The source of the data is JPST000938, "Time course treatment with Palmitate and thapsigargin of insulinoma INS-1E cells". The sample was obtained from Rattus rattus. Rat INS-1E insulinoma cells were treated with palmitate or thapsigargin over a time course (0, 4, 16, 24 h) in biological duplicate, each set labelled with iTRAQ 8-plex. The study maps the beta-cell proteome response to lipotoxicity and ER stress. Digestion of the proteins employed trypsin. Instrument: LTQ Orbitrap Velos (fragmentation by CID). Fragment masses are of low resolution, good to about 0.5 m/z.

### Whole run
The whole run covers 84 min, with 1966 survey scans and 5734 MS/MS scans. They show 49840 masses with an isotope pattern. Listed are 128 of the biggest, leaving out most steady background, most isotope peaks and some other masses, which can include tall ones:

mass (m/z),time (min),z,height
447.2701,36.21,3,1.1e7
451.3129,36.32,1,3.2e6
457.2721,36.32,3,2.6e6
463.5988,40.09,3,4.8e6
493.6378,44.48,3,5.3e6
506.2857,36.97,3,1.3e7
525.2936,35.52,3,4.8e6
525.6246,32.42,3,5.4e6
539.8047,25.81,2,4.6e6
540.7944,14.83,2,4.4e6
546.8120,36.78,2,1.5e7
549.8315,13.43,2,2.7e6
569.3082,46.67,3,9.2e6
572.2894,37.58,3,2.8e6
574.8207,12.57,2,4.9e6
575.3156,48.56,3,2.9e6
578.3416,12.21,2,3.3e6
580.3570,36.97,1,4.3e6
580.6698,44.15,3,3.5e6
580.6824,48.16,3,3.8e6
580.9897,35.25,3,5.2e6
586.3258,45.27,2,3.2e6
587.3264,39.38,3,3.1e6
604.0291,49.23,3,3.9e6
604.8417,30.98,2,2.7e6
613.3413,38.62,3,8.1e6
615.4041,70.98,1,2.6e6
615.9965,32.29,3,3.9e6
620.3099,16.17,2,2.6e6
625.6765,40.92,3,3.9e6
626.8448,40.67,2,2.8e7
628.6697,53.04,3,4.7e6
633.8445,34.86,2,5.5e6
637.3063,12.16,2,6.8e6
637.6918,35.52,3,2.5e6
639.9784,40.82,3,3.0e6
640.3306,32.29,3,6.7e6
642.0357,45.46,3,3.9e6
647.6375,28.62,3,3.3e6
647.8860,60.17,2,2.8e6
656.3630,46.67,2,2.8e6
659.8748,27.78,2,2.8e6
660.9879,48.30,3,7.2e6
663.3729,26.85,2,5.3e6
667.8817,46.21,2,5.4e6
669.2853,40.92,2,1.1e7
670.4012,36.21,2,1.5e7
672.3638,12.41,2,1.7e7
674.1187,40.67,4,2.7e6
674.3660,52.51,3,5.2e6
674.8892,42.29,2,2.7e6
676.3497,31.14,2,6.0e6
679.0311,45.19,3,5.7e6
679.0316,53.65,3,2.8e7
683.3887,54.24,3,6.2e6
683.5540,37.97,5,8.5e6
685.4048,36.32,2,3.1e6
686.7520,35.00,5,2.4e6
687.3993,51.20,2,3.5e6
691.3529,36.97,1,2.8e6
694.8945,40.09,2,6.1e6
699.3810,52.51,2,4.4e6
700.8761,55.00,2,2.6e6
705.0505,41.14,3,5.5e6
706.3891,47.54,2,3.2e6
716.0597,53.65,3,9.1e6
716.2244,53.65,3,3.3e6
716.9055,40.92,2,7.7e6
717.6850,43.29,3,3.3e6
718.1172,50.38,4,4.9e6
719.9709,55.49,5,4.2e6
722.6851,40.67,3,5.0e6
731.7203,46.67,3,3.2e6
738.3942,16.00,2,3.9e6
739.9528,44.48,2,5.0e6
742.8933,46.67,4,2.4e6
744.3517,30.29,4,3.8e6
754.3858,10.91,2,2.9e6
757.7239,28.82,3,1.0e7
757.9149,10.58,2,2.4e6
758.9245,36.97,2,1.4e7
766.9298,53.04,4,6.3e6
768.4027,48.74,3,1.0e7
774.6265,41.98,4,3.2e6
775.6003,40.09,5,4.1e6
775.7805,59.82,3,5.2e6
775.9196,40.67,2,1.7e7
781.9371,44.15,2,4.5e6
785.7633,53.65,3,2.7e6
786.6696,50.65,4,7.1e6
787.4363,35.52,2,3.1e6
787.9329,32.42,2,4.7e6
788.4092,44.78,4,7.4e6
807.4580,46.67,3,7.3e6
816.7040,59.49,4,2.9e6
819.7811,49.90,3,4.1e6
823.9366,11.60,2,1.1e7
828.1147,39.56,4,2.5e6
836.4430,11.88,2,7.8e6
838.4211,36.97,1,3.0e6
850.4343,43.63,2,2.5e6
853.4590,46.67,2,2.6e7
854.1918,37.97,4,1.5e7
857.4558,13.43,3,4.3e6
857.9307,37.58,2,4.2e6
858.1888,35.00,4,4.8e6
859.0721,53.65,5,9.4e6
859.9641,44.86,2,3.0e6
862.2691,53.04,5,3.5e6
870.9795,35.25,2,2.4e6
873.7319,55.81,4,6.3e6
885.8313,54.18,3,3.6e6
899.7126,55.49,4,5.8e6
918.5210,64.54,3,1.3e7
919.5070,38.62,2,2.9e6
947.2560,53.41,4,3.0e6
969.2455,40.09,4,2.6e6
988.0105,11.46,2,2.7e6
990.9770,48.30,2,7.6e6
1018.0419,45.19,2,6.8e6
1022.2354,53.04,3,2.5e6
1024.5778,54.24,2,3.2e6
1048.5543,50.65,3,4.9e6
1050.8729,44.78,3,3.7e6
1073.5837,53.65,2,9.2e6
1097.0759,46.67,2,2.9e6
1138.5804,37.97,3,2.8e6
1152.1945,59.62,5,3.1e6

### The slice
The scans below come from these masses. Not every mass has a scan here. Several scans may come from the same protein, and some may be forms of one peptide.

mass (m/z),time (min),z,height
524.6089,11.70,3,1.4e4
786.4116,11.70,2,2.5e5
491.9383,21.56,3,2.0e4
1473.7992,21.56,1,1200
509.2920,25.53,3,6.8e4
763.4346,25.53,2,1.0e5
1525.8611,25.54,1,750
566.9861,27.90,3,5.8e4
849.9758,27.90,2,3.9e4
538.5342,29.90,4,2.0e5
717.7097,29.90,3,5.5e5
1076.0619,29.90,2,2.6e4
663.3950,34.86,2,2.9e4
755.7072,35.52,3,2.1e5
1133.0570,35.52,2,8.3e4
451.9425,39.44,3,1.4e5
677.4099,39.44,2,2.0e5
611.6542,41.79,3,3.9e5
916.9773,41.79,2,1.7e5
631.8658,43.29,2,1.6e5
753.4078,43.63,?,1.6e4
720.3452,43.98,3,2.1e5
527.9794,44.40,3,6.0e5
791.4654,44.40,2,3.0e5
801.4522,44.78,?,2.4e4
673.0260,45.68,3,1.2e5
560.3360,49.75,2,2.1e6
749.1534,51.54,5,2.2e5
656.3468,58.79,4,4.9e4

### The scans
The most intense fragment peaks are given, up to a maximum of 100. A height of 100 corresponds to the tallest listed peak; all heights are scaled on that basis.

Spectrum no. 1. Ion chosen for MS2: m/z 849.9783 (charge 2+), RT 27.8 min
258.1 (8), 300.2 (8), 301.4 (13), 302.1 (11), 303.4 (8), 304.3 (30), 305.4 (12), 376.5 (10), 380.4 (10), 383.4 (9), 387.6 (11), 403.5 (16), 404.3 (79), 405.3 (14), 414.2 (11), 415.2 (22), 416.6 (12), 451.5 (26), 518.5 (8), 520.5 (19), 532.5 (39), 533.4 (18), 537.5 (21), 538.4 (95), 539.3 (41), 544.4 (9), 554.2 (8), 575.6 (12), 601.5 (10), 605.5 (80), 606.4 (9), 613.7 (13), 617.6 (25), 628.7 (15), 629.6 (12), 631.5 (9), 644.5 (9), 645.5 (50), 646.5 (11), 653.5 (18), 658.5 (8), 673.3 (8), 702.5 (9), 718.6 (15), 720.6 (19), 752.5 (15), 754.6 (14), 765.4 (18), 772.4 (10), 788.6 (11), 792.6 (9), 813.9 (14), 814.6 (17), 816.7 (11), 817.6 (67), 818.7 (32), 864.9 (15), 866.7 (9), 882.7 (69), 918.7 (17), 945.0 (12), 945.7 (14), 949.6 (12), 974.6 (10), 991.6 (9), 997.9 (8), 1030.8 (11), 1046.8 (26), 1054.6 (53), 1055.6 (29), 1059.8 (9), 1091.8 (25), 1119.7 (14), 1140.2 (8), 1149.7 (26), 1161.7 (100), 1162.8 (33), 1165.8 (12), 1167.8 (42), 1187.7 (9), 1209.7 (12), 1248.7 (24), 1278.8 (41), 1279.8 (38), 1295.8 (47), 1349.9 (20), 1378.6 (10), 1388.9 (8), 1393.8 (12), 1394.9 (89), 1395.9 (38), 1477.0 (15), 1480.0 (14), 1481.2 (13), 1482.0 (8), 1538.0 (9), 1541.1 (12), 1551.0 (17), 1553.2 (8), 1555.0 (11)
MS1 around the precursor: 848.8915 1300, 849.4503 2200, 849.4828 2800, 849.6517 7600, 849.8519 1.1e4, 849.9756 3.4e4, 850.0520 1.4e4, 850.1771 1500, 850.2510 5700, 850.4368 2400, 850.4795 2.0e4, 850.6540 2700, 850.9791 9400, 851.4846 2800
Peaks accounted for: [(451.5, "y1"), (538.4, "y2"), (653.5, "y3"), (754.6, "y4"), (882.7, "y5"), (1054.6, "y7"), (1167.8, "y8"), (1295.8, "y9"), (404.3, "b1"), (532.5, "b2"), (645.5, "b3"), (702.5, "b4"), (817.6, "b5"), (945.7, "b6"), (1046.8, "b7"), (1161.7, "b8"), (1248.7, "b9"), (520.5, "y2-H2O"), (1278.8, "y9-NH3"), (376.5, "a1"), (617.6, "a3"), (405.3, "b1 isotope"), (533.4, "b2 isotope"), (539.3, "y2 isotope"), (646.5, "b3 isotope"), (818.7, "b5 isotope"), (1055.6, "y7 isotope"), (1162.8, "b8 isotope"), (1279.8, "y9-NH3 isotope")]
Suggested sequence: (itraq8)-VQLGDQTDSK(itraq8) (confidence 0.99)
Source protein: Midasin (Mdn1, A0A0G2K9L9, Rattus norvegicus)

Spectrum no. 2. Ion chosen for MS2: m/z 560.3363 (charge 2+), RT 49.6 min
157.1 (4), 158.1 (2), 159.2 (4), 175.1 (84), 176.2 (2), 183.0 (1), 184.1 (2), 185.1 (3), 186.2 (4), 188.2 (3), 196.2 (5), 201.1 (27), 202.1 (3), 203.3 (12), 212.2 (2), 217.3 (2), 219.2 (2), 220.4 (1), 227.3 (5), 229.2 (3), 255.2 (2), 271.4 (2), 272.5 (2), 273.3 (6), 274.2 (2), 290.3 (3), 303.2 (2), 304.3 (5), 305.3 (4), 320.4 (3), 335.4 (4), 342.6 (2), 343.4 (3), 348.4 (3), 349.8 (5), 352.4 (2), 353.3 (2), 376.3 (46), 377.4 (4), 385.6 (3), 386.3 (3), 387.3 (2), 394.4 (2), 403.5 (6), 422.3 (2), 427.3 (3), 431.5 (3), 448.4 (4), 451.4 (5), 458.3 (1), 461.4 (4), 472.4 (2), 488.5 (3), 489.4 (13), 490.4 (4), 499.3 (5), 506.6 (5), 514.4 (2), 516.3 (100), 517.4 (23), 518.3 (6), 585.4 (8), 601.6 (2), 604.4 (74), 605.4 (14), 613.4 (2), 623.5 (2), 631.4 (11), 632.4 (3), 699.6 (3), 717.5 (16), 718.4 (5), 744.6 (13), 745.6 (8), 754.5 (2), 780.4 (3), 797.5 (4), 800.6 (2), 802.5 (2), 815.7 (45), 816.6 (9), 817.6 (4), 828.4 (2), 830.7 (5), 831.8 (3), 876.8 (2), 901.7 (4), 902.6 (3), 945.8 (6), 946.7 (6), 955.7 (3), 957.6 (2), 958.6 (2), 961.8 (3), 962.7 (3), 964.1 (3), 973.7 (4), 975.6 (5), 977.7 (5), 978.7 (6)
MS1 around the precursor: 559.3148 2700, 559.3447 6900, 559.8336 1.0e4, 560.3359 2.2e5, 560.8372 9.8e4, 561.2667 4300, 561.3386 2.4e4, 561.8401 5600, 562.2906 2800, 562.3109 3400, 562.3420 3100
Peaks accounted for: [(175.1, "y1"), (290.3, "y2"), (516.3, "y4"), (631.4, "y5"), (744.6, "y6"), (376.3, "b1"), (489.4, "b2"), (604.4, "b3"), (717.5, "b4"), (830.7, "b5"), (945.8, "b6"), (499.3, "y4-NH3"), (699.6, "b4-H2O"), (348.4, "a1"), (461.4, "a2"), (377.4, "b1 isotope"), (490.4, "b2 isotope"), (517.4, "y4 isotope"), (605.4, "b3 isotope"), (632.4, "y5 isotope"), (718.4, "b4 isotope"), (745.6, "y6 isotope"), (831.8, "b5 isotope")]
Suggested sequence: (itraq8)-ALDLLDR (confidence 0.80) or (itraq8)-AIDILDR (confidence 0.20)
Source protein: Mitogen-activated protein kinase 3 (Mapk3, P21708, Rattus norvegicus) (or a close relative)

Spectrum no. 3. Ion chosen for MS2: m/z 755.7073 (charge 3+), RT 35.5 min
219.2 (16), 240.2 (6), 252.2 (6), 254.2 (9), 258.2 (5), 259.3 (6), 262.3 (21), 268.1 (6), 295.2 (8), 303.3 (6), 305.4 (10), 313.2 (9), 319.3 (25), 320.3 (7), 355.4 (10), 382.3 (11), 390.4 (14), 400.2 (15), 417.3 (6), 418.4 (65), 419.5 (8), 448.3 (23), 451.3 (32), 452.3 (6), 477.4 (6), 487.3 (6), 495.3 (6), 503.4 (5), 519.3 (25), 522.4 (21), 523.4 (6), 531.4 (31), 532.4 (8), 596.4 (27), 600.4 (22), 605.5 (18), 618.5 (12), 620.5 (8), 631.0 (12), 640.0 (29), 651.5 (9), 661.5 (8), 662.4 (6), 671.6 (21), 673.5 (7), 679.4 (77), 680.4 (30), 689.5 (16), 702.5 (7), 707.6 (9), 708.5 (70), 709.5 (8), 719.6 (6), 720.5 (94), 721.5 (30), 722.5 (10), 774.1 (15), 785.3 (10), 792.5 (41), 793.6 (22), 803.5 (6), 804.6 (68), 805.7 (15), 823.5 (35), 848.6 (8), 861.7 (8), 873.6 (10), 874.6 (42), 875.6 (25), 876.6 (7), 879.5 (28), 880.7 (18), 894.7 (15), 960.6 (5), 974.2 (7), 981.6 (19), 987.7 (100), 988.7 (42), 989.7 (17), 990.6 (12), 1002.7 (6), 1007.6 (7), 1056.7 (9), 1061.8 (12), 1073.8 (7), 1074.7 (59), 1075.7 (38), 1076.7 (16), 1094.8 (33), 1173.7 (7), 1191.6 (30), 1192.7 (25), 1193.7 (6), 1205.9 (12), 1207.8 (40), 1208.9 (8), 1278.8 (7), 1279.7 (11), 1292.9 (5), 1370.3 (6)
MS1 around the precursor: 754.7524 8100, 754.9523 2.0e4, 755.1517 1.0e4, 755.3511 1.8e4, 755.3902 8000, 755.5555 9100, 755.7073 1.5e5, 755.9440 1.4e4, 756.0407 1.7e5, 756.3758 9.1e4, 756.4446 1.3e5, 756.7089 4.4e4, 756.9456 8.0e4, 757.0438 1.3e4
Peaks accounted for: [(262.3, "y2"), (319.3, "y3"), (448.3, "y4"), (519.3, "y5"), (679.4, "y6"), (792.5, "y7"), (879.5, "y8"), (1007.6, "y9"), (1094.8, "y10"), (1191.6, "y11"), (596.4, "y11 2+"), (1278.8, "y12"), (640.0, "y12 2+"), (477.4, "b2"), (605.5, "b3"), (720.5, "b4"), (987.7, "b7"), (1074.7, "b8"), (974.2, "b16 2+"), (1002.7, "b17 2+"), (495.3, "y9-H2O 2+"), (1173.7, "y11-H2O"), (631.0, "y12-H2O 2+"), (702.5, "b4-H2O"), (1056.7, "b8-H2O"), (680.4, "y6 isotope"), (721.5, "b4 isotope"), (793.6, "y7 isotope"), (988.7, "b7 isotope"), (1075.7, "b8 isotope"), (1192.7, "y11 isotope")]
Suggested sequence: (itraq8)-TAQDPGISPSQSLC(cam)AEGSR (confidence 0.99)
Source protein: CCM2 scaffold protein (Ccm2, A0A8I5ZT10, Rattus norvegicus)

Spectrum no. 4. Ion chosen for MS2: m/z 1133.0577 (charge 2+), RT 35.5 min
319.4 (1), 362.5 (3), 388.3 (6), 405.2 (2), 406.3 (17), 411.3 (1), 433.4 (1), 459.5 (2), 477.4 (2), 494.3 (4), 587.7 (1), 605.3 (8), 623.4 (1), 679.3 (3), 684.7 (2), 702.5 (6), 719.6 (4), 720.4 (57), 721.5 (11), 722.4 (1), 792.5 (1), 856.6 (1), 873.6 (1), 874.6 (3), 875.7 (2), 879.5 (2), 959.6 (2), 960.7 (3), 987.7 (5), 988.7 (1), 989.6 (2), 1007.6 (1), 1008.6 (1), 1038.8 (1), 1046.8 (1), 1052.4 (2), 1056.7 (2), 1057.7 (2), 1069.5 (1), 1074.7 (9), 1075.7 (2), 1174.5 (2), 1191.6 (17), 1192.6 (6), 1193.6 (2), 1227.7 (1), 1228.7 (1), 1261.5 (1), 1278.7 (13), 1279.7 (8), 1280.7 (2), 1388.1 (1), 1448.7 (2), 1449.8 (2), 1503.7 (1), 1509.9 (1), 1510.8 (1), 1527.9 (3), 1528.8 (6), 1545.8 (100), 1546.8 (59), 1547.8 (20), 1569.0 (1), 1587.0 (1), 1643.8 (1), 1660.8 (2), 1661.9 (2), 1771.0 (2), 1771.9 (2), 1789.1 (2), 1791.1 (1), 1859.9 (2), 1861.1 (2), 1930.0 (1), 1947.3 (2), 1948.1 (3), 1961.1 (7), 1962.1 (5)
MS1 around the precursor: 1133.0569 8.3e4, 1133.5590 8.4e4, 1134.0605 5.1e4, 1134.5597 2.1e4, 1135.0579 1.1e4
Same neutral mass as scan 3, at another charge and at about the same time. The peaks in common include that scan's b3, b4, b7, b8, y6, y11 and y12.
Peaks accounted for: [(679.3, "y6"), (1191.6, "y11"), (1278.7, "y12"), (1448.7, "y14"), (1545.8, "y15"), (1660.8, "y16"), (1789.1, "y17"), (406.3, "b1"), (605.3, "b3"), (720.4, "b4"), (874.6, "b6"), (987.7, "b7"), (1074.7, "b8"), (1527.9, "y15-H2O"), (1528.8, "y15-NH3"), (459.5, "b2-H2O"), (702.5, "b4-H2O"), (1056.7, "b8-H2O"), (959.6, "a7"), (721.5, "b4 isotope"), (875.7, "b6 isotope"), (988.7, "b7 isotope"), (1075.7, "b8 isotope"), (1192.6, "y11 isotope"), (1279.7, "y12 isotope"), (1449.8, "y14 isotope"), (1546.8, "y15 isotope"), (1661.9, "y16 isotope")]
Suggested sequence: (itraq8)-TAQDPGISPSQSLC(cam)AEGSR (confidence 0.99)
Source protein: CCM2 scaffold protein (Ccm2, A0A8I5ZT10, Rattus norvegicus)

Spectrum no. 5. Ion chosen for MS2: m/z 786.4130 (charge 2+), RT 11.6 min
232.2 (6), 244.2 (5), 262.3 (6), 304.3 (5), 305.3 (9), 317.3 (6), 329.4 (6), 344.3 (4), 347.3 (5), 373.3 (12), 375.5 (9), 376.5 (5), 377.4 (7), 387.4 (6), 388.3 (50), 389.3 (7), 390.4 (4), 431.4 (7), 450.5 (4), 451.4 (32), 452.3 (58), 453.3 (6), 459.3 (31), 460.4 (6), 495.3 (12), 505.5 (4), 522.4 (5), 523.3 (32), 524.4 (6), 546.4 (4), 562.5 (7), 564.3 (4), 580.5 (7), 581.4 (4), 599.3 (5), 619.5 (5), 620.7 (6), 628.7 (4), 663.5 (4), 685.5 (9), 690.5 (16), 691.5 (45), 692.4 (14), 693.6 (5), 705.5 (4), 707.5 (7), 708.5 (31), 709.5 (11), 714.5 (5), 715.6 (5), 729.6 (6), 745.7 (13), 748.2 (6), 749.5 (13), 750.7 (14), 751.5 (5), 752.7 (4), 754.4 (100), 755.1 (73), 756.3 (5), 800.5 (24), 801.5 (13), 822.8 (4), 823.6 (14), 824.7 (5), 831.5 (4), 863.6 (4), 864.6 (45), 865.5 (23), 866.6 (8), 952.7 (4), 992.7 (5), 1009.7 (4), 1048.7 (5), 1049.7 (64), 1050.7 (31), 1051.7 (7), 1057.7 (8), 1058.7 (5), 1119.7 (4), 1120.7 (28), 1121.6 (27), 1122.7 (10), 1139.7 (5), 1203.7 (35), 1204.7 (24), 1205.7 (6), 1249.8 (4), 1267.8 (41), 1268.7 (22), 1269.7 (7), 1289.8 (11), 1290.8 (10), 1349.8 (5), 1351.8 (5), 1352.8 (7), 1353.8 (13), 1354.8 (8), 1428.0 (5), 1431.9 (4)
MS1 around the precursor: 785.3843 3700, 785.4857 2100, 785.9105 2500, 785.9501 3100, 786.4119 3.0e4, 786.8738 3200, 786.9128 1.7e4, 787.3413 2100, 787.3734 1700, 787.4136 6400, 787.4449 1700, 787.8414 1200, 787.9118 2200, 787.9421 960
Peaks accounted for: [(451.4, "y1"), (580.5, "y2"), (708.5, "y3"), (823.6, "y4"), (952.7, "y5"), (1049.7, "y6"), (1120.7, "y7"), (452.3, "b1"), (523.3, "b2"), (749.5, "b4"), (864.6, "b5"), (992.7, "b6"), (1121.6, "b7"), (562.5, "y2-H2O"), (690.5, "y3-H2O"), (691.5, "y3-NH3"), (505.5, "b2-H2O"), (495.3, "a2"), (453.3, "b1 isotope"), (524.4, "b2 isotope"), (692.4, "y3-NH3 isotope"), (709.5, "y3 isotope"), (824.7, "y4 isotope"), (865.5, "b5 isotope"), (1050.7, "y6 isotope"), (1122.7, "b7 isotope")]
Suggested sequence: (itraq8)-M(ox)APEDQEK(itraq8) (confidence 0.99)
Source protein: SIN3 transcription regulator family member B (Sin3b, A0ABK0LBX2, Rattus norvegicus)

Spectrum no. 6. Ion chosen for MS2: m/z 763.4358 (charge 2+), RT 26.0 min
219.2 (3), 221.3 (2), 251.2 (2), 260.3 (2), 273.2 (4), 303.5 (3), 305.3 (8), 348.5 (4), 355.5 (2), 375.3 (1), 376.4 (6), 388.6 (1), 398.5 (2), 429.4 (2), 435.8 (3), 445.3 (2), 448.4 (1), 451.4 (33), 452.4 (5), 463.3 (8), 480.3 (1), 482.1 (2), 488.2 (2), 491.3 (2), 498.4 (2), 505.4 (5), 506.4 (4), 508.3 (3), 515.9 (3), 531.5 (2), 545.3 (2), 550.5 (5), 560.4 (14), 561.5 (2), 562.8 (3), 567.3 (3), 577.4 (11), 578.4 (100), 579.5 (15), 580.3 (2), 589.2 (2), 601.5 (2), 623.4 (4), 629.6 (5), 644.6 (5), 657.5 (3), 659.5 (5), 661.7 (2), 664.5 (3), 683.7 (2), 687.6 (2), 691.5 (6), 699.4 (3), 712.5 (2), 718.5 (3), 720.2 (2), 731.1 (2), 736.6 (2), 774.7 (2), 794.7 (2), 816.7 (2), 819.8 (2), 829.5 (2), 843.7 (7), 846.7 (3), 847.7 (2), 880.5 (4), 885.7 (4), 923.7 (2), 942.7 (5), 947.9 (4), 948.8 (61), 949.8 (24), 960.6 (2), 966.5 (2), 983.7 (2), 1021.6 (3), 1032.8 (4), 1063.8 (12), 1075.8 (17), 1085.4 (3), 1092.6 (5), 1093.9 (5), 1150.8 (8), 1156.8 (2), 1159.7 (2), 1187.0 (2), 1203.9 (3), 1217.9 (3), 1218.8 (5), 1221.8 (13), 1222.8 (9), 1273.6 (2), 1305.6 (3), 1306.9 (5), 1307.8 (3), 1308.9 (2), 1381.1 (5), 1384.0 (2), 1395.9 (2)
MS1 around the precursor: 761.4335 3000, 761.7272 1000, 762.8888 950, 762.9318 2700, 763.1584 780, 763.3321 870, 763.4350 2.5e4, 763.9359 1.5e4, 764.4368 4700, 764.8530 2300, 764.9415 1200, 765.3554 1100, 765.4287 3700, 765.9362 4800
Peaks accounted for: [(451.4, "y1"), (948.8, "y6"), (1063.8, "y7"), (1150.8, "y8"), (376.4, "b1"), (463.3, "b2"), (578.4, "b3"), (960.6, "b7"), (1075.8, "b8"), (560.4, "b3-H2O"), (657.5, "b4-H2O"), (942.7, "b7-H2O"), (550.5, "a3"), (452.4, "y1 isotope"), (561.5, "b3-H2O isotope"), (579.5, "b3 isotope"), (949.8, "y6 isotope")]
Suggested sequence: (itraq8)-ASDPVSVDK(itraq8) (confidence 0.95)
Source protein: ADNP homeobox 2 (Adnp2, A0ABK0LN30, Rattus norvegicus)

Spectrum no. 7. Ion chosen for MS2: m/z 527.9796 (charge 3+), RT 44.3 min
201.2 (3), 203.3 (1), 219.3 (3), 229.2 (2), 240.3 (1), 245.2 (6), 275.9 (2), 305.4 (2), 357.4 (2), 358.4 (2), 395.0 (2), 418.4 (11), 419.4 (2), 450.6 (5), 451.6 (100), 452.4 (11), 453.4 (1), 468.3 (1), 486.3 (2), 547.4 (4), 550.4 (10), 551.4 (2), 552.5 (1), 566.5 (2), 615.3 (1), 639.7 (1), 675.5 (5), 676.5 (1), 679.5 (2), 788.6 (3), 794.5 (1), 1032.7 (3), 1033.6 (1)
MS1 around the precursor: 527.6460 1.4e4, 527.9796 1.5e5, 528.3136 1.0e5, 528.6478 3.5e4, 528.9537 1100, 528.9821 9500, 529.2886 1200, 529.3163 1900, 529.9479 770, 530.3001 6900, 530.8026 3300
Peaks accounted for: [(451.6, "y1"), (550.4, "y2"), (679.5, "y3"), (794.5, "y4"), (418.4, "b1"), (547.4, "b2"), (675.5, "b3"), (788.6, "b4"), (395.0, "b4 2+"), (1032.7, "b6"), (566.5, "b7 2+"), (419.4, "b1 isotope"), (551.4, "y2 isotope"), (676.5, "b3 isotope"), (1033.6, "b6 isotope")]
Suggested sequence: (itraq8)-IEQLDEVK(itraq8) (confidence 0.99)
Source protein: Nischarin (Nisch, Q4G017, Rattus norvegicus)

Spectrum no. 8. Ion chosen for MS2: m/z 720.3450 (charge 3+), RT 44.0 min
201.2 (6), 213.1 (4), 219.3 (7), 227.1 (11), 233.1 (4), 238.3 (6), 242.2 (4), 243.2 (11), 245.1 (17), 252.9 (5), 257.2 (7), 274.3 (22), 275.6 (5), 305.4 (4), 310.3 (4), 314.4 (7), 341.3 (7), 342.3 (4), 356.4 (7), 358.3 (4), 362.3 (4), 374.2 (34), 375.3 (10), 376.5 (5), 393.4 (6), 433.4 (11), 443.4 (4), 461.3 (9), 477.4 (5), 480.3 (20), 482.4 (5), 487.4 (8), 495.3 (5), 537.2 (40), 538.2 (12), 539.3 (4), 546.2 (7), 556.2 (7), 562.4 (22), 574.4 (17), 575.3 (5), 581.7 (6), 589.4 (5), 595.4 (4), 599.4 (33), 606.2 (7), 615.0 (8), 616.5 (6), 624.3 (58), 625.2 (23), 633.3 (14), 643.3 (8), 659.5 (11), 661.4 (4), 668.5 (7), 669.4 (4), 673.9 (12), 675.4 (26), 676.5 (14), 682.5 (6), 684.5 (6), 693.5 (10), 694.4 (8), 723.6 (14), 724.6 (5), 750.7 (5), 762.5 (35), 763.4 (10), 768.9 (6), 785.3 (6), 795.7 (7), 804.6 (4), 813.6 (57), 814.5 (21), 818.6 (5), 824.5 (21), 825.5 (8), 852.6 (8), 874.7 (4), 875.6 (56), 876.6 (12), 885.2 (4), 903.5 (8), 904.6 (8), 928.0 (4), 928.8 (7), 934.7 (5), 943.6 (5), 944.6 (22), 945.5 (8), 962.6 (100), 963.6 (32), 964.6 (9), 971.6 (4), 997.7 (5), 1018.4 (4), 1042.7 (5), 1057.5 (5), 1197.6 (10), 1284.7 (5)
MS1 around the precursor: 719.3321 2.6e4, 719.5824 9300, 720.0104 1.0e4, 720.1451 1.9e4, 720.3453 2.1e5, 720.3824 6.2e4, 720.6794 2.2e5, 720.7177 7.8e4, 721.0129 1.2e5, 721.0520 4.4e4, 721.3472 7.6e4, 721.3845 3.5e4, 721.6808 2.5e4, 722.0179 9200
Peaks accounted for: [(393.4, "y2"), (480.3, "y3"), (537.2, "y4"), (624.3, "y5"), (824.5, "y7"), (971.6, "y8"), (1197.6, "y10"), (599.4, "y10 2+"), (1284.7, "y11"), (433.4, "b1"), (562.4, "b2"), (633.3, "b3"), (762.5, "b4"), (875.6, "b5"), (962.6, "b6"), (668.5, "b9 2+"), (944.6, "b6-H2O"), (659.5, "b9-H2O 2+"), (538.2, "y4 isotope"), (625.2, "y5 isotope"), (763.4, "b4 isotope"), (825.5, "y7 isotope"), (876.6, "b5 isotope"), (963.6, "b6 isotope")]
Suggested sequence: (itraq8)-QEAELSPEM(ox)ISSGSW(diox)R (confidence 0.80) or (itraq8)-QEAELSP(ox)EMISSGSW(diox)R (confidence 0.05)
Source protein: Phenylalanine--tRNA ligase alpha subunit (Farsa, Q505J8, Rattus norvegicus)

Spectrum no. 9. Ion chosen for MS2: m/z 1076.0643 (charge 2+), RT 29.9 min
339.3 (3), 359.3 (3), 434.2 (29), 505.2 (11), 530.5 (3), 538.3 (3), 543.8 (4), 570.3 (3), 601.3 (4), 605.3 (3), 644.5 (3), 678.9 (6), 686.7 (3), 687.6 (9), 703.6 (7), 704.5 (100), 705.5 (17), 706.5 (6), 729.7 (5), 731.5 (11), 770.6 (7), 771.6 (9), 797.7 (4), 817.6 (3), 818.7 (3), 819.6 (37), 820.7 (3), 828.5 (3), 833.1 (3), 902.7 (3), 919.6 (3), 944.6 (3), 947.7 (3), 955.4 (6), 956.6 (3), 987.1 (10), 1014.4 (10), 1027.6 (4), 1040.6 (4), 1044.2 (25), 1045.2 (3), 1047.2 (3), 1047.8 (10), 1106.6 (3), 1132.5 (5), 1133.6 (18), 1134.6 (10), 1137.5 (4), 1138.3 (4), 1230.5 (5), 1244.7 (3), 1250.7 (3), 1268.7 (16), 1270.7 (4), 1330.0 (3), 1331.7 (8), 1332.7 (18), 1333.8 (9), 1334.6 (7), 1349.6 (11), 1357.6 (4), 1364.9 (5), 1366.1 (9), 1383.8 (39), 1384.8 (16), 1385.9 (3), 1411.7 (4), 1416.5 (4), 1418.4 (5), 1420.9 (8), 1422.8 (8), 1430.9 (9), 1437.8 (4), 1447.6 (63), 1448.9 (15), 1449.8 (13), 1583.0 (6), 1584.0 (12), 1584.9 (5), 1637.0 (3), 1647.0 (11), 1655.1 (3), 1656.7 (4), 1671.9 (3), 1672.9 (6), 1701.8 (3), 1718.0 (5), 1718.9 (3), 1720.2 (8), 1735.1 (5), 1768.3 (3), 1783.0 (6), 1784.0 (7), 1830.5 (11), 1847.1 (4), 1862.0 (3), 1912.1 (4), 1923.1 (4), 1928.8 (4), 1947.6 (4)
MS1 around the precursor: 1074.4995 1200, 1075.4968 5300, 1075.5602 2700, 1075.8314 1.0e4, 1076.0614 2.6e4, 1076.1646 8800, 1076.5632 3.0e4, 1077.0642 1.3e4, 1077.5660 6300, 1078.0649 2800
Peaks accounted for: [(704.5, "y3"), (819.6, "y4"), (1047.8, "y6"), (1420.9, "y9"), (1647.0, "y11"), (1718.0, "y12"), (434.2, "b1"), (505.2, "b2"), (731.5, "b4"), (828.5, "b5"), (1332.7, "b9"), (1447.6, "b10"), (686.7, "y3-H2O"), (687.6, "y3-NH3"), (703.6, "a4"), (705.5, "y3 isotope"), (820.7, "y4 isotope"), (1333.8, "b9 isotope"), (1718.9, "y12 isotope")]
Suggested sequence: (itraq8)-EAPEPM(ox)ELDDPK(itraq8)R (confidence 0.99)
Source protein: Signal transducer and activator of transcription 1 (Stat1, A0A0G2JX93, Rattus norvegicus)

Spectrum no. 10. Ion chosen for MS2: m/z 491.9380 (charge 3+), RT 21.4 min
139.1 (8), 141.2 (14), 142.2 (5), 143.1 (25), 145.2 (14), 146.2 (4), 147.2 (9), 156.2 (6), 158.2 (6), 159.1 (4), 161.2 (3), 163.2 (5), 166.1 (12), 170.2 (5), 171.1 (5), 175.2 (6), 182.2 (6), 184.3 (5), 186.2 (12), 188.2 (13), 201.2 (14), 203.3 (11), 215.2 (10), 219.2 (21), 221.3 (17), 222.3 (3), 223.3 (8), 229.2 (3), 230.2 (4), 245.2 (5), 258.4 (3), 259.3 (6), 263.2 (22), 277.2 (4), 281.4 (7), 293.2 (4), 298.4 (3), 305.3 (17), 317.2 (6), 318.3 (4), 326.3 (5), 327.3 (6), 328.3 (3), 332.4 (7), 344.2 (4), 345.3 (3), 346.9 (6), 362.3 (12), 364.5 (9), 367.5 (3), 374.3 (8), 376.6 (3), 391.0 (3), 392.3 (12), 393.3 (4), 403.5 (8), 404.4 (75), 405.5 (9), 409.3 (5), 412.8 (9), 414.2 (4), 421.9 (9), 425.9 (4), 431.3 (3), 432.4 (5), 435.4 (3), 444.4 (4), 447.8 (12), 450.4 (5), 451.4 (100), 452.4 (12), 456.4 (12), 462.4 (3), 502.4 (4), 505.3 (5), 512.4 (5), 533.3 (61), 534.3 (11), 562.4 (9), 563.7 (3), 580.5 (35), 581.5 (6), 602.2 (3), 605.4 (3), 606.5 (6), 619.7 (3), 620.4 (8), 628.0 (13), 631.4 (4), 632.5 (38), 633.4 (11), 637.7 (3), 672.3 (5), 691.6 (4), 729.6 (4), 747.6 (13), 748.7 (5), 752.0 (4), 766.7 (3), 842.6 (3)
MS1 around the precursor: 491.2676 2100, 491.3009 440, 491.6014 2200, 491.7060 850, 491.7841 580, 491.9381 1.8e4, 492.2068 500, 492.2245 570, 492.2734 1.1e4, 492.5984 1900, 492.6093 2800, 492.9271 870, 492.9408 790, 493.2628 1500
Peaks accounted for: [(451.4, "y1"), (580.5, "y2"), (364.5, "y3 2+"), (842.6, "y4"), (421.9, "y4 2+"), (404.4, "b1"), (533.3, "b2"), (632.5, "b3"), (747.6, "b4"), (447.8, "b5 2+"), (562.4, "y2-H2O"), (405.5, "b1 isotope"), (452.4, "y1 isotope"), (534.3, "b2 isotope"), (581.5, "y2 isotope"), (633.4, "b3 isotope"), (748.7, "b4 isotope")]
Suggested sequence: (itraq8)-VEVDM(ox)EK(itraq8) (confidence 0.98)
Source protein: Vesicle-fusing ATPase (Nsf, Q9QUL6, Rattus norvegicus) (or a close relative)

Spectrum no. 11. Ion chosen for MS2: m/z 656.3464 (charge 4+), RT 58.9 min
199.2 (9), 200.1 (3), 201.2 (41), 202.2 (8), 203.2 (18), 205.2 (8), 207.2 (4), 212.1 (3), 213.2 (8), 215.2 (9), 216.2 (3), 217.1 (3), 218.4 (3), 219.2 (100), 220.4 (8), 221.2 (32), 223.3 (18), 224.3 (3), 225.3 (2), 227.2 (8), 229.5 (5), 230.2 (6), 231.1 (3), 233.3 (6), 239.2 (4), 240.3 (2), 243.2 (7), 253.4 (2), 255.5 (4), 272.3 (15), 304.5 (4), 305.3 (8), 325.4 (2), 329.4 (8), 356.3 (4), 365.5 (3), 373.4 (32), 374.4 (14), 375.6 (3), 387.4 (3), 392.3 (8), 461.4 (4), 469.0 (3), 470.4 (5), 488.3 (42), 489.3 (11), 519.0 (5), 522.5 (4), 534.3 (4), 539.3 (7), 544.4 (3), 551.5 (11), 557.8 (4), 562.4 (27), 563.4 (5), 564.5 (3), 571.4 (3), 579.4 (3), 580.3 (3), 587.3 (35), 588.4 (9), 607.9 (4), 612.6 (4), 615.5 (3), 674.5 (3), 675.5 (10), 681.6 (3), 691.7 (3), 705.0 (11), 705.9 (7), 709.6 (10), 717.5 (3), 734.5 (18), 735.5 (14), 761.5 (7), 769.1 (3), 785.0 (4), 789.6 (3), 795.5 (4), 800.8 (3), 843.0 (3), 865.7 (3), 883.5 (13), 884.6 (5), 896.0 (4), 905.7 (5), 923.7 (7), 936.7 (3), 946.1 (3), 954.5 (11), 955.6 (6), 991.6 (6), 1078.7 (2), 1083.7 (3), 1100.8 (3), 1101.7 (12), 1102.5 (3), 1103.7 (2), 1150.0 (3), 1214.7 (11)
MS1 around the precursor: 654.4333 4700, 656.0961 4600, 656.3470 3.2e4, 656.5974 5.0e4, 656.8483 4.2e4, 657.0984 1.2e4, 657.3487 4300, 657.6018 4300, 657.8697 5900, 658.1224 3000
Peaks accounted for: [(272.3, "y2"), (373.4, "y3"), (488.3, "y4"), (587.3, "y5"), (734.5, "y6"), (705.0, "y9 2+"), (392.3, "b1"), (539.3, "b2"), (883.5, "b5"), (954.5, "b6"), (1101.7, "b7"), (1214.7, "b8"), (356.3, "y3-NH3"), (717.5, "y6-NH3"), (489.3, "y4 isotope"), (588.4, "y5 isotope"), (884.6, "b5 isotope"), (955.6, "b6 isotope")]
Suggested sequence: (itraq8)-SFNDDAM(ox)LIEK(itraq8)FVDTPR (confidence 0.99)
Source protein: Methylcrotonoyl-CoA carboxylase subunit alpha, mitochondrial (Mccc1, Q5I0C3, Rattus norvegicus)

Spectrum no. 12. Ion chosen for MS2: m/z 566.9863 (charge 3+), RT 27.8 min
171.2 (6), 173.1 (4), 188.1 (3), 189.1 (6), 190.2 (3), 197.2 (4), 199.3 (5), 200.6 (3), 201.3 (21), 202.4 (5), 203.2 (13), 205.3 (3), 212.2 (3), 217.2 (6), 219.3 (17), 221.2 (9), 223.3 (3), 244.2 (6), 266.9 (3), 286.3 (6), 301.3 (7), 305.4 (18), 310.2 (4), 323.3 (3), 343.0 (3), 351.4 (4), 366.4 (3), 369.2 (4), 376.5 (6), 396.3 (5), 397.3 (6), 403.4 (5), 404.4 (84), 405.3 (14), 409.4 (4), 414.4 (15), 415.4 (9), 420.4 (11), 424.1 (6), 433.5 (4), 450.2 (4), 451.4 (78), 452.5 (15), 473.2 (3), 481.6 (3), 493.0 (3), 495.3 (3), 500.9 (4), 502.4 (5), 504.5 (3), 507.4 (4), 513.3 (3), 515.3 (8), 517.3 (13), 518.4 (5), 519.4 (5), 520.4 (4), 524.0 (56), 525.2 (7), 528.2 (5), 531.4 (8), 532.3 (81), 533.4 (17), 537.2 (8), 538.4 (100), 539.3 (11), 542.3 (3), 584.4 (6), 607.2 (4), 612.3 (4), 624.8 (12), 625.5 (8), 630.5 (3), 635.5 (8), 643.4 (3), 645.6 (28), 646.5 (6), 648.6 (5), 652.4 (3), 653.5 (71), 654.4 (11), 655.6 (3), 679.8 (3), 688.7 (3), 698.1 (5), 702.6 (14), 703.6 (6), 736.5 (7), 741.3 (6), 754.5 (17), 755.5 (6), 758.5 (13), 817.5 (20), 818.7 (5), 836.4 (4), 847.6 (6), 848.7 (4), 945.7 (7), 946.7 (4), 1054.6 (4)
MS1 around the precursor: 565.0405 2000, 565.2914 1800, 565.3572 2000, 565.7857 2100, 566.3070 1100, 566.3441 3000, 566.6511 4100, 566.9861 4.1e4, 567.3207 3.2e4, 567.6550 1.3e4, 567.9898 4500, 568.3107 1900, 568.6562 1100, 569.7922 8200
Same neutral mass as scan 1, in a different charge state and at about the same time. The peaks in common include scan 1's b3, b4, b5, y1, y2, y3, y4 and y7.
Peaks accounted for: [(451.4, "y1"), (538.4, "y2"), (653.5, "y3"), (754.5, "y4"), (1054.6, "y7"), (584.4, "y8 2+"), (404.4, "b1"), (532.3, "b2"), (645.6, "b3"), (702.6, "b4"), (817.5, "b5"), (524.0, "b7 2+"), (624.8, "b9 2+"), (635.5, "y3-H2O"), (405.3, "b1 isotope"), (452.5, "y1 isotope"), (533.4, "b2 isotope"), (539.3, "y2 isotope"), (646.5, "b3 isotope"), (654.4, "y3 isotope"), (703.6, "b4 isotope"), (755.5, "y4 isotope"), (818.7, "b5 isotope")]
Suggested sequence: (itraq8)-VQLGDQTDSK(itraq8) (confidence 0.99)
Source protein: Midasin (Mdn1, A0A0G2K9L9, Rattus norvegicus)

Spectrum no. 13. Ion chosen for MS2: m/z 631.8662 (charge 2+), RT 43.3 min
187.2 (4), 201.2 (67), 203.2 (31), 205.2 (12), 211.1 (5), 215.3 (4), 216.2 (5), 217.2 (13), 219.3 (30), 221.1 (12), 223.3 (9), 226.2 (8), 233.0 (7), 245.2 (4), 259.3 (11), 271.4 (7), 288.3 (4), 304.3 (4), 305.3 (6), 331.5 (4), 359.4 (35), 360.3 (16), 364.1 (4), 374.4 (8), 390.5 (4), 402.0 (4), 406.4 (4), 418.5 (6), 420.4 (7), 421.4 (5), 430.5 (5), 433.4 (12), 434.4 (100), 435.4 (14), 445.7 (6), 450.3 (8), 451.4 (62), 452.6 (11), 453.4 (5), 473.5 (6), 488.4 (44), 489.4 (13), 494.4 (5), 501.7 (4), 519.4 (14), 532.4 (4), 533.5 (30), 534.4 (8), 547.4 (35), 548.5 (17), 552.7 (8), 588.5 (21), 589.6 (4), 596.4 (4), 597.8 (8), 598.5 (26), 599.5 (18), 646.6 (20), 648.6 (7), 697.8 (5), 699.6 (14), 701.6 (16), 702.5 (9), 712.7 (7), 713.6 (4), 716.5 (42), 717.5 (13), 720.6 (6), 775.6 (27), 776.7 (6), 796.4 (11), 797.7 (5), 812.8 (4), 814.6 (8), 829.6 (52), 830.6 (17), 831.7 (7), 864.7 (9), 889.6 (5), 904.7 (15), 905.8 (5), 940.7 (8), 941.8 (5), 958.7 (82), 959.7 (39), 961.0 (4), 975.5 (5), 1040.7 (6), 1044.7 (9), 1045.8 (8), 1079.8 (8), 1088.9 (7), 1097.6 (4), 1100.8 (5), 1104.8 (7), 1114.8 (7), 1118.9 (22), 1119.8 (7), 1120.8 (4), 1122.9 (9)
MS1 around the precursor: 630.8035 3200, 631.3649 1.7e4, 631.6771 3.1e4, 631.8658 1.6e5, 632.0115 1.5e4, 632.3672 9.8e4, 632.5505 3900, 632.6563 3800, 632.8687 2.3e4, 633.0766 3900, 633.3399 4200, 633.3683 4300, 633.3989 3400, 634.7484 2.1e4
Peaks accounted for: [(288.3, "y2"), (359.4, "y3"), (488.4, "y4"), (716.5, "y6"), (829.6, "y7"), (434.4, "b1"), (547.4, "b2"), (646.6, "b3"), (775.6, "b4"), (904.7, "b5"), (271.4, "y2-NH3"), (406.4, "a1"), (519.4, "a2"), (435.4, "b1 isotope"), (489.4, "y4 isotope"), (548.5, "b2 isotope"), (717.5, "y6 isotope"), (776.7, "b4 isotope"), (830.6, "y7 isotope"), (905.8, "b5 isotope")]
Suggested sequence: (itraq8)-EIVEEAIR (confidence 0.98)
Source protein: Nuclear restricted protein in brain (Enc1, A0A8I5Y5L9, Rattus norvegicus)

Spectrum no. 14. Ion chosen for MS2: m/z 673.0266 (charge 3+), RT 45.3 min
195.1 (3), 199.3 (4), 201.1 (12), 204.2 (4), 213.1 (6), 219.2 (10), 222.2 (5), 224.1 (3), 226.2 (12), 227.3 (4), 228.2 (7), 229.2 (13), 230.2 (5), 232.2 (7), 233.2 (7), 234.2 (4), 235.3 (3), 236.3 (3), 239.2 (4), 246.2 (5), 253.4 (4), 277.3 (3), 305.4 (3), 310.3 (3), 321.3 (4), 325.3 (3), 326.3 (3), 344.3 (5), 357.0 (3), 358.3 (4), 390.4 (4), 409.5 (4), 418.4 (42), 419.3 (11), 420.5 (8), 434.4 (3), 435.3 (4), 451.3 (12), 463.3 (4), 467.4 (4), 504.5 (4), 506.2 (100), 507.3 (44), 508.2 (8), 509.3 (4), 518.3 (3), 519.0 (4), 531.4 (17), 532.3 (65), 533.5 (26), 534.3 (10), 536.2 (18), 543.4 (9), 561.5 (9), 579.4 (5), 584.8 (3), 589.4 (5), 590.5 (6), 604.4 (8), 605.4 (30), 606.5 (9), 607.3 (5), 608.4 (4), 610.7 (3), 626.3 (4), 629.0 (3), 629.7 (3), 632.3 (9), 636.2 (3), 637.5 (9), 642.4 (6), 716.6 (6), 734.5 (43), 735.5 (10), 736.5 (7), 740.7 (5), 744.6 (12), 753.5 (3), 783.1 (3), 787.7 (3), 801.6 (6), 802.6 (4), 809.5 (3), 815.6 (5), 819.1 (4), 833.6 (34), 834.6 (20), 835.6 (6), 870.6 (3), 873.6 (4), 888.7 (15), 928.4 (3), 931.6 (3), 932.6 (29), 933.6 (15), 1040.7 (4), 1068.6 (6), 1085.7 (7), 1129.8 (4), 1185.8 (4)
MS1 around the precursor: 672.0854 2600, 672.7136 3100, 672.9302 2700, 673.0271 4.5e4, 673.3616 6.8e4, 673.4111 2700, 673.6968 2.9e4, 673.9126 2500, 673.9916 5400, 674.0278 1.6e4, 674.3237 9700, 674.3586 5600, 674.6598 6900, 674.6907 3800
Peaks accounted for: [(246.2, "y2"), (506.2, "y4"), (605.4, "y5"), (734.5, "y6"), (833.6, "y7"), (932.6, "y8"), (1129.8, "y10"), (637.5, "y12 2+"), (418.4, "b1"), (532.3, "b2"), (744.6, "b4"), (801.6, "b5"), (888.7, "b6"), (1085.7, "b8"), (543.4, "b8 2+"), (229.2, "y2-NH3"), (815.6, "y7-H2O"), (870.6, "b6-H2O"), (390.4, "a1"), (504.5, "a2"), (419.3, "b1 isotope"), (507.3, "y4 isotope"), (533.5, "b2 isotope"), (606.5, "y5 isotope"), (735.5, "y6 isotope"), (834.6, "y7 isotope"), (933.6, "y8 isotope")]
Suggested sequence: (itraq8)-INPDGSQS(-h2o)VVEVPYAR (confidence 0.65) or (itraq8)-INPDGS(-h2o)QSVVEVPYAR (confidence 0.20)
Source protein: Canopy FGF signaling regulator 2 (Cnpy2, F7F9V5, Rattus norvegicus)

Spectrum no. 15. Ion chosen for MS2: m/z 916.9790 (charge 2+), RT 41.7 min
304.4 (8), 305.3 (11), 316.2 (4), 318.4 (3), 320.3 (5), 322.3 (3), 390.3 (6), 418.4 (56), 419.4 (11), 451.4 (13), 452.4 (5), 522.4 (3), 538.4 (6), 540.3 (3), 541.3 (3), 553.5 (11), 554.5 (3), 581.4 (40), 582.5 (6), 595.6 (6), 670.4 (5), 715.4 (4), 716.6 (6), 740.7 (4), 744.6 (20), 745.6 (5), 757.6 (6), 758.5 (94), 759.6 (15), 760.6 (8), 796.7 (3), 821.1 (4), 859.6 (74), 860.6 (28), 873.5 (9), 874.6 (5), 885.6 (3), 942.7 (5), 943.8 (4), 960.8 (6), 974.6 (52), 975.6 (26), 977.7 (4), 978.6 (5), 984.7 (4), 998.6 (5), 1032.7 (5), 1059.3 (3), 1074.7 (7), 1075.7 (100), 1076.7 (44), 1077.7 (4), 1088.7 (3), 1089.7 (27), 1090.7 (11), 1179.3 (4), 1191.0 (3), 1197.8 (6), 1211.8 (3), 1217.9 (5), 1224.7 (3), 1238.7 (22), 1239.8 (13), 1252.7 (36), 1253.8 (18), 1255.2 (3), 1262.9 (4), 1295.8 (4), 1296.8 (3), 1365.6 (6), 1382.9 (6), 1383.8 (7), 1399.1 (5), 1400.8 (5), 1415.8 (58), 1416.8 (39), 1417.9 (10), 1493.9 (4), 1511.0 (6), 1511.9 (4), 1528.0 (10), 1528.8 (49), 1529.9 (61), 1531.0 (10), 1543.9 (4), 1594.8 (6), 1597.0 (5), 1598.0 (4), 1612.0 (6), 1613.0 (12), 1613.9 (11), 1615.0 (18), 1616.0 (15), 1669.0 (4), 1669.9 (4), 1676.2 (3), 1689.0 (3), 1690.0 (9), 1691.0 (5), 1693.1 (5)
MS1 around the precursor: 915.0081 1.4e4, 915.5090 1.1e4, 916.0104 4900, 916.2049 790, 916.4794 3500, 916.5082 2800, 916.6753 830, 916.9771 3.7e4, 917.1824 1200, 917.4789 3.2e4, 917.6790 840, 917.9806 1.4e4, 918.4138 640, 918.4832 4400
Peaks accounted for: [(451.4, "y1"), (538.4, "y2"), (595.6, "y3"), (758.5, "y4"), (873.5, "y5"), (974.6, "y6"), (1089.7, "y7"), (1252.7, "y8"), (1415.8, "y9"), (418.4, "b1"), (581.4, "b2"), (744.6, "b3"), (859.6, "b4"), (1075.7, "b6"), (1238.7, "b7"), (1295.8, "b8"), (1382.9, "b9"), (553.5, "a2"), (716.6, "a3"), (419.4, "b1 isotope"), (452.4, "y1 isotope"), (582.5, "b2 isotope"), (745.6, "b3 isotope"), (759.6, "y4 isotope"), (860.6, "b4 isotope"), (874.6, "y5 isotope"), (975.6, "y6 isotope"), (1076.7, "b6 isotope"), (1090.7, "y7 isotope"), (1239.8, "b7 isotope"), (1253.8, "y8 isotope"), (1296.8, "b8 isotope"), (1383.8, "b9 isotope"), (1416.8, "y9 isotope")]
Suggested sequence: (itraq8)-LYYDTDYGSK(itraq8) (confidence 0.99)
Source protein: Something about silencing protein 10 (Utp3, Q6AXX4, Rattus norvegicus)

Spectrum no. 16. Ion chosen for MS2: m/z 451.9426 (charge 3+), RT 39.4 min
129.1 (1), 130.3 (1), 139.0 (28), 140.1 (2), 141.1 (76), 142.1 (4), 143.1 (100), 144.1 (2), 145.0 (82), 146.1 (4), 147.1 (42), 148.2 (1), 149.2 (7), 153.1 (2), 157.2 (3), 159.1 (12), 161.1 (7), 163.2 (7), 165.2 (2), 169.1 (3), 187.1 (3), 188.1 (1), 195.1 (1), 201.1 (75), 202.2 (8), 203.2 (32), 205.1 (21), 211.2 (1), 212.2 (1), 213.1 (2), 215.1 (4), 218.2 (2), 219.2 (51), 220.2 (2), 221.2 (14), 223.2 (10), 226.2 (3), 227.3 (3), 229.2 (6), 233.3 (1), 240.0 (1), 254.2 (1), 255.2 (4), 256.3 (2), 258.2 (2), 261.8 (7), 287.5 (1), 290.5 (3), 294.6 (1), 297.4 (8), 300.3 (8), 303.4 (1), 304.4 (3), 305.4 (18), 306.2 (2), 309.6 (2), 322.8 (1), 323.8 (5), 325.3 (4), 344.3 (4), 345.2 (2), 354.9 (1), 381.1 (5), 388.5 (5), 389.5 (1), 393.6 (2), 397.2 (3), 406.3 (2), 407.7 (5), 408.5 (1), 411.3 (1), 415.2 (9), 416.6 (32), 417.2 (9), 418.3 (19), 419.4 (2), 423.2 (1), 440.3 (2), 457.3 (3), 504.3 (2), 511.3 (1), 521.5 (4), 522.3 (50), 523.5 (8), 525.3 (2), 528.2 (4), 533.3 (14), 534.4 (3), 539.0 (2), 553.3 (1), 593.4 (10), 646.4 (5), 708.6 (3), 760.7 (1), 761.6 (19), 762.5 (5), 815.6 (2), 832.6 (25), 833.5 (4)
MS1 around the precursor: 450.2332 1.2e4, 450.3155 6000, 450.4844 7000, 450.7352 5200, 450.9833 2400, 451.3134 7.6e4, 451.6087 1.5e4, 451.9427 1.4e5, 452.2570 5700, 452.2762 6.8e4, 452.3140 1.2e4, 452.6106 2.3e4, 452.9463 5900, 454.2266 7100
Peaks accounted for: [(522.3, "y2"), (593.4, "y3"), (418.3, "b1"), (533.3, "b2"), (646.4, "b3"), (832.6, "b5"), (416.6, "b5 2+"), (419.4, "b1 isotope"), (523.5, "y2 isotope"), (534.4, "b2 isotope"), (833.5, "b5 isotope")]
Suggested sequence: (itraq8)-LDLDAAK(itraq8) (confidence 0.90)
Source protein: Endophilin-B1 (Sh3glb1, Q6AYE2, Rattus norvegicus)

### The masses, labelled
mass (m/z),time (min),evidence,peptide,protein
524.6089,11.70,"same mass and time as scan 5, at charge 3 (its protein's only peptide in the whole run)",(itraq8)-M(ox)APEDQEK(itraq8),Sin3b (rests on one peptide)
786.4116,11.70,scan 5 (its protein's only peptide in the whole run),(itraq8)-M(ox)APEDQEK(itraq8),Sin3b (rests on one peptide)
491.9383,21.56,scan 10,(itraq8)-VEVDM(ox)EK(itraq8),Nsf (or a close relative)
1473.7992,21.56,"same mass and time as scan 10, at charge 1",(itraq8)-VEVDM(ox)EK(itraq8),Nsf (or a close relative)
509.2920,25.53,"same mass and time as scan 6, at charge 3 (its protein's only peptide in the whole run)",(itraq8)-ASDPVSVDK(itraq8),Adnp2 (rests on one peptide)
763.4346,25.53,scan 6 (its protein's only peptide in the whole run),(itraq8)-ASDPVSVDK(itraq8),Adnp2 (rests on one peptide)
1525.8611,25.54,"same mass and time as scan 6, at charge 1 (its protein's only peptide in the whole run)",(itraq8)-ASDPVSVDK(itraq8),Adnp2 (rests on one peptide)
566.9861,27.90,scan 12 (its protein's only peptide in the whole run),(itraq8)-VQLGDQTDSK(itraq8),Mdn1 (rests on one peptide)
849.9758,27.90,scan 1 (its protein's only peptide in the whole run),(itraq8)-VQLGDQTDSK(itraq8),Mdn1 (rests on one peptide)
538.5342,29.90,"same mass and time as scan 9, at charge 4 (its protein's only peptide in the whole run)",(itraq8)-EAPEPM(ox)ELDDPK(itraq8)R,Stat1 (rests on one peptide)
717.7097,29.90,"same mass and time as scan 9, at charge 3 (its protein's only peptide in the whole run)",(itraq8)-EAPEPM(ox)ELDDPK(itraq8)R,Stat1 (rests on one peptide)
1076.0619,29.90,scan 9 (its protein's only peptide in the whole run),(itraq8)-EAPEPM(ox)ELDDPK(itraq8)R,Stat1 (rests on one peptide)
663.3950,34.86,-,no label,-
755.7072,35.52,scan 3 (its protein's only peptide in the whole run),(itraq8)-TAQDPGISPSQSLC(cam)AEGSR,Ccm2 (rests on one peptide)
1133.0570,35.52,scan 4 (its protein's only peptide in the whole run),(itraq8)-TAQDPGISPSQSLC(cam)AEGSR,Ccm2 (rests on one peptide)
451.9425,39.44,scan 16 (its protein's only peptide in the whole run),(itraq8)-LDLDAAK(itraq8),Sh3glb1 (rests on one peptide)
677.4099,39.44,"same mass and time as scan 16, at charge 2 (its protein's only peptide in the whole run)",(itraq8)-LDLDAAK(itraq8),Sh3glb1 (rests on one peptide)
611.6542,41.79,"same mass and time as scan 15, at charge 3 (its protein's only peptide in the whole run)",(itraq8)-LYYDTDYGSK(itraq8),Utp3 (rests on one peptide)
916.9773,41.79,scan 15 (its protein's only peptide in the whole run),(itraq8)-LYYDTDYGSK(itraq8),Utp3 (rests on one peptide)
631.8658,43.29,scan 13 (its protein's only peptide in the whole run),(itraq8)-EIVEEAIR,Enc1 (rests on one peptide)
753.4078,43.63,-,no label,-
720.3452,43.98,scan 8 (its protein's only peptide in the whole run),(itraq8)-QEAELSPEM(ox)ISSGSW(diox)R (site uncertain),Farsa (rests on one peptide)
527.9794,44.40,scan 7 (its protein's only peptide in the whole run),(itraq8)-IEQLDEVK(itraq8),Nisch (rests on one peptide)
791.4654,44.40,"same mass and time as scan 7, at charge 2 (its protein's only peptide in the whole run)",(itraq8)-IEQLDEVK(itraq8),Nisch (rests on one peptide)
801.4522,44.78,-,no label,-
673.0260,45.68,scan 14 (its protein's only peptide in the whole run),(itraq8)-INPDGSQS(-h2o)VVEVPYAR (site uncertain),Cnpy2 (rests on one peptide)
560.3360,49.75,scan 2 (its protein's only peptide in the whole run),(itraq8)-ALDLLDR (I or L uncertain),Mapk3 (or a close relative) (rests on one peptide)
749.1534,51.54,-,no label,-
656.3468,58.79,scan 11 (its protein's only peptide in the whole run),(itraq8)-SFNDDAM(ox)LIEK(itraq8)FVDTPR,Mccc1 (rests on one peptide)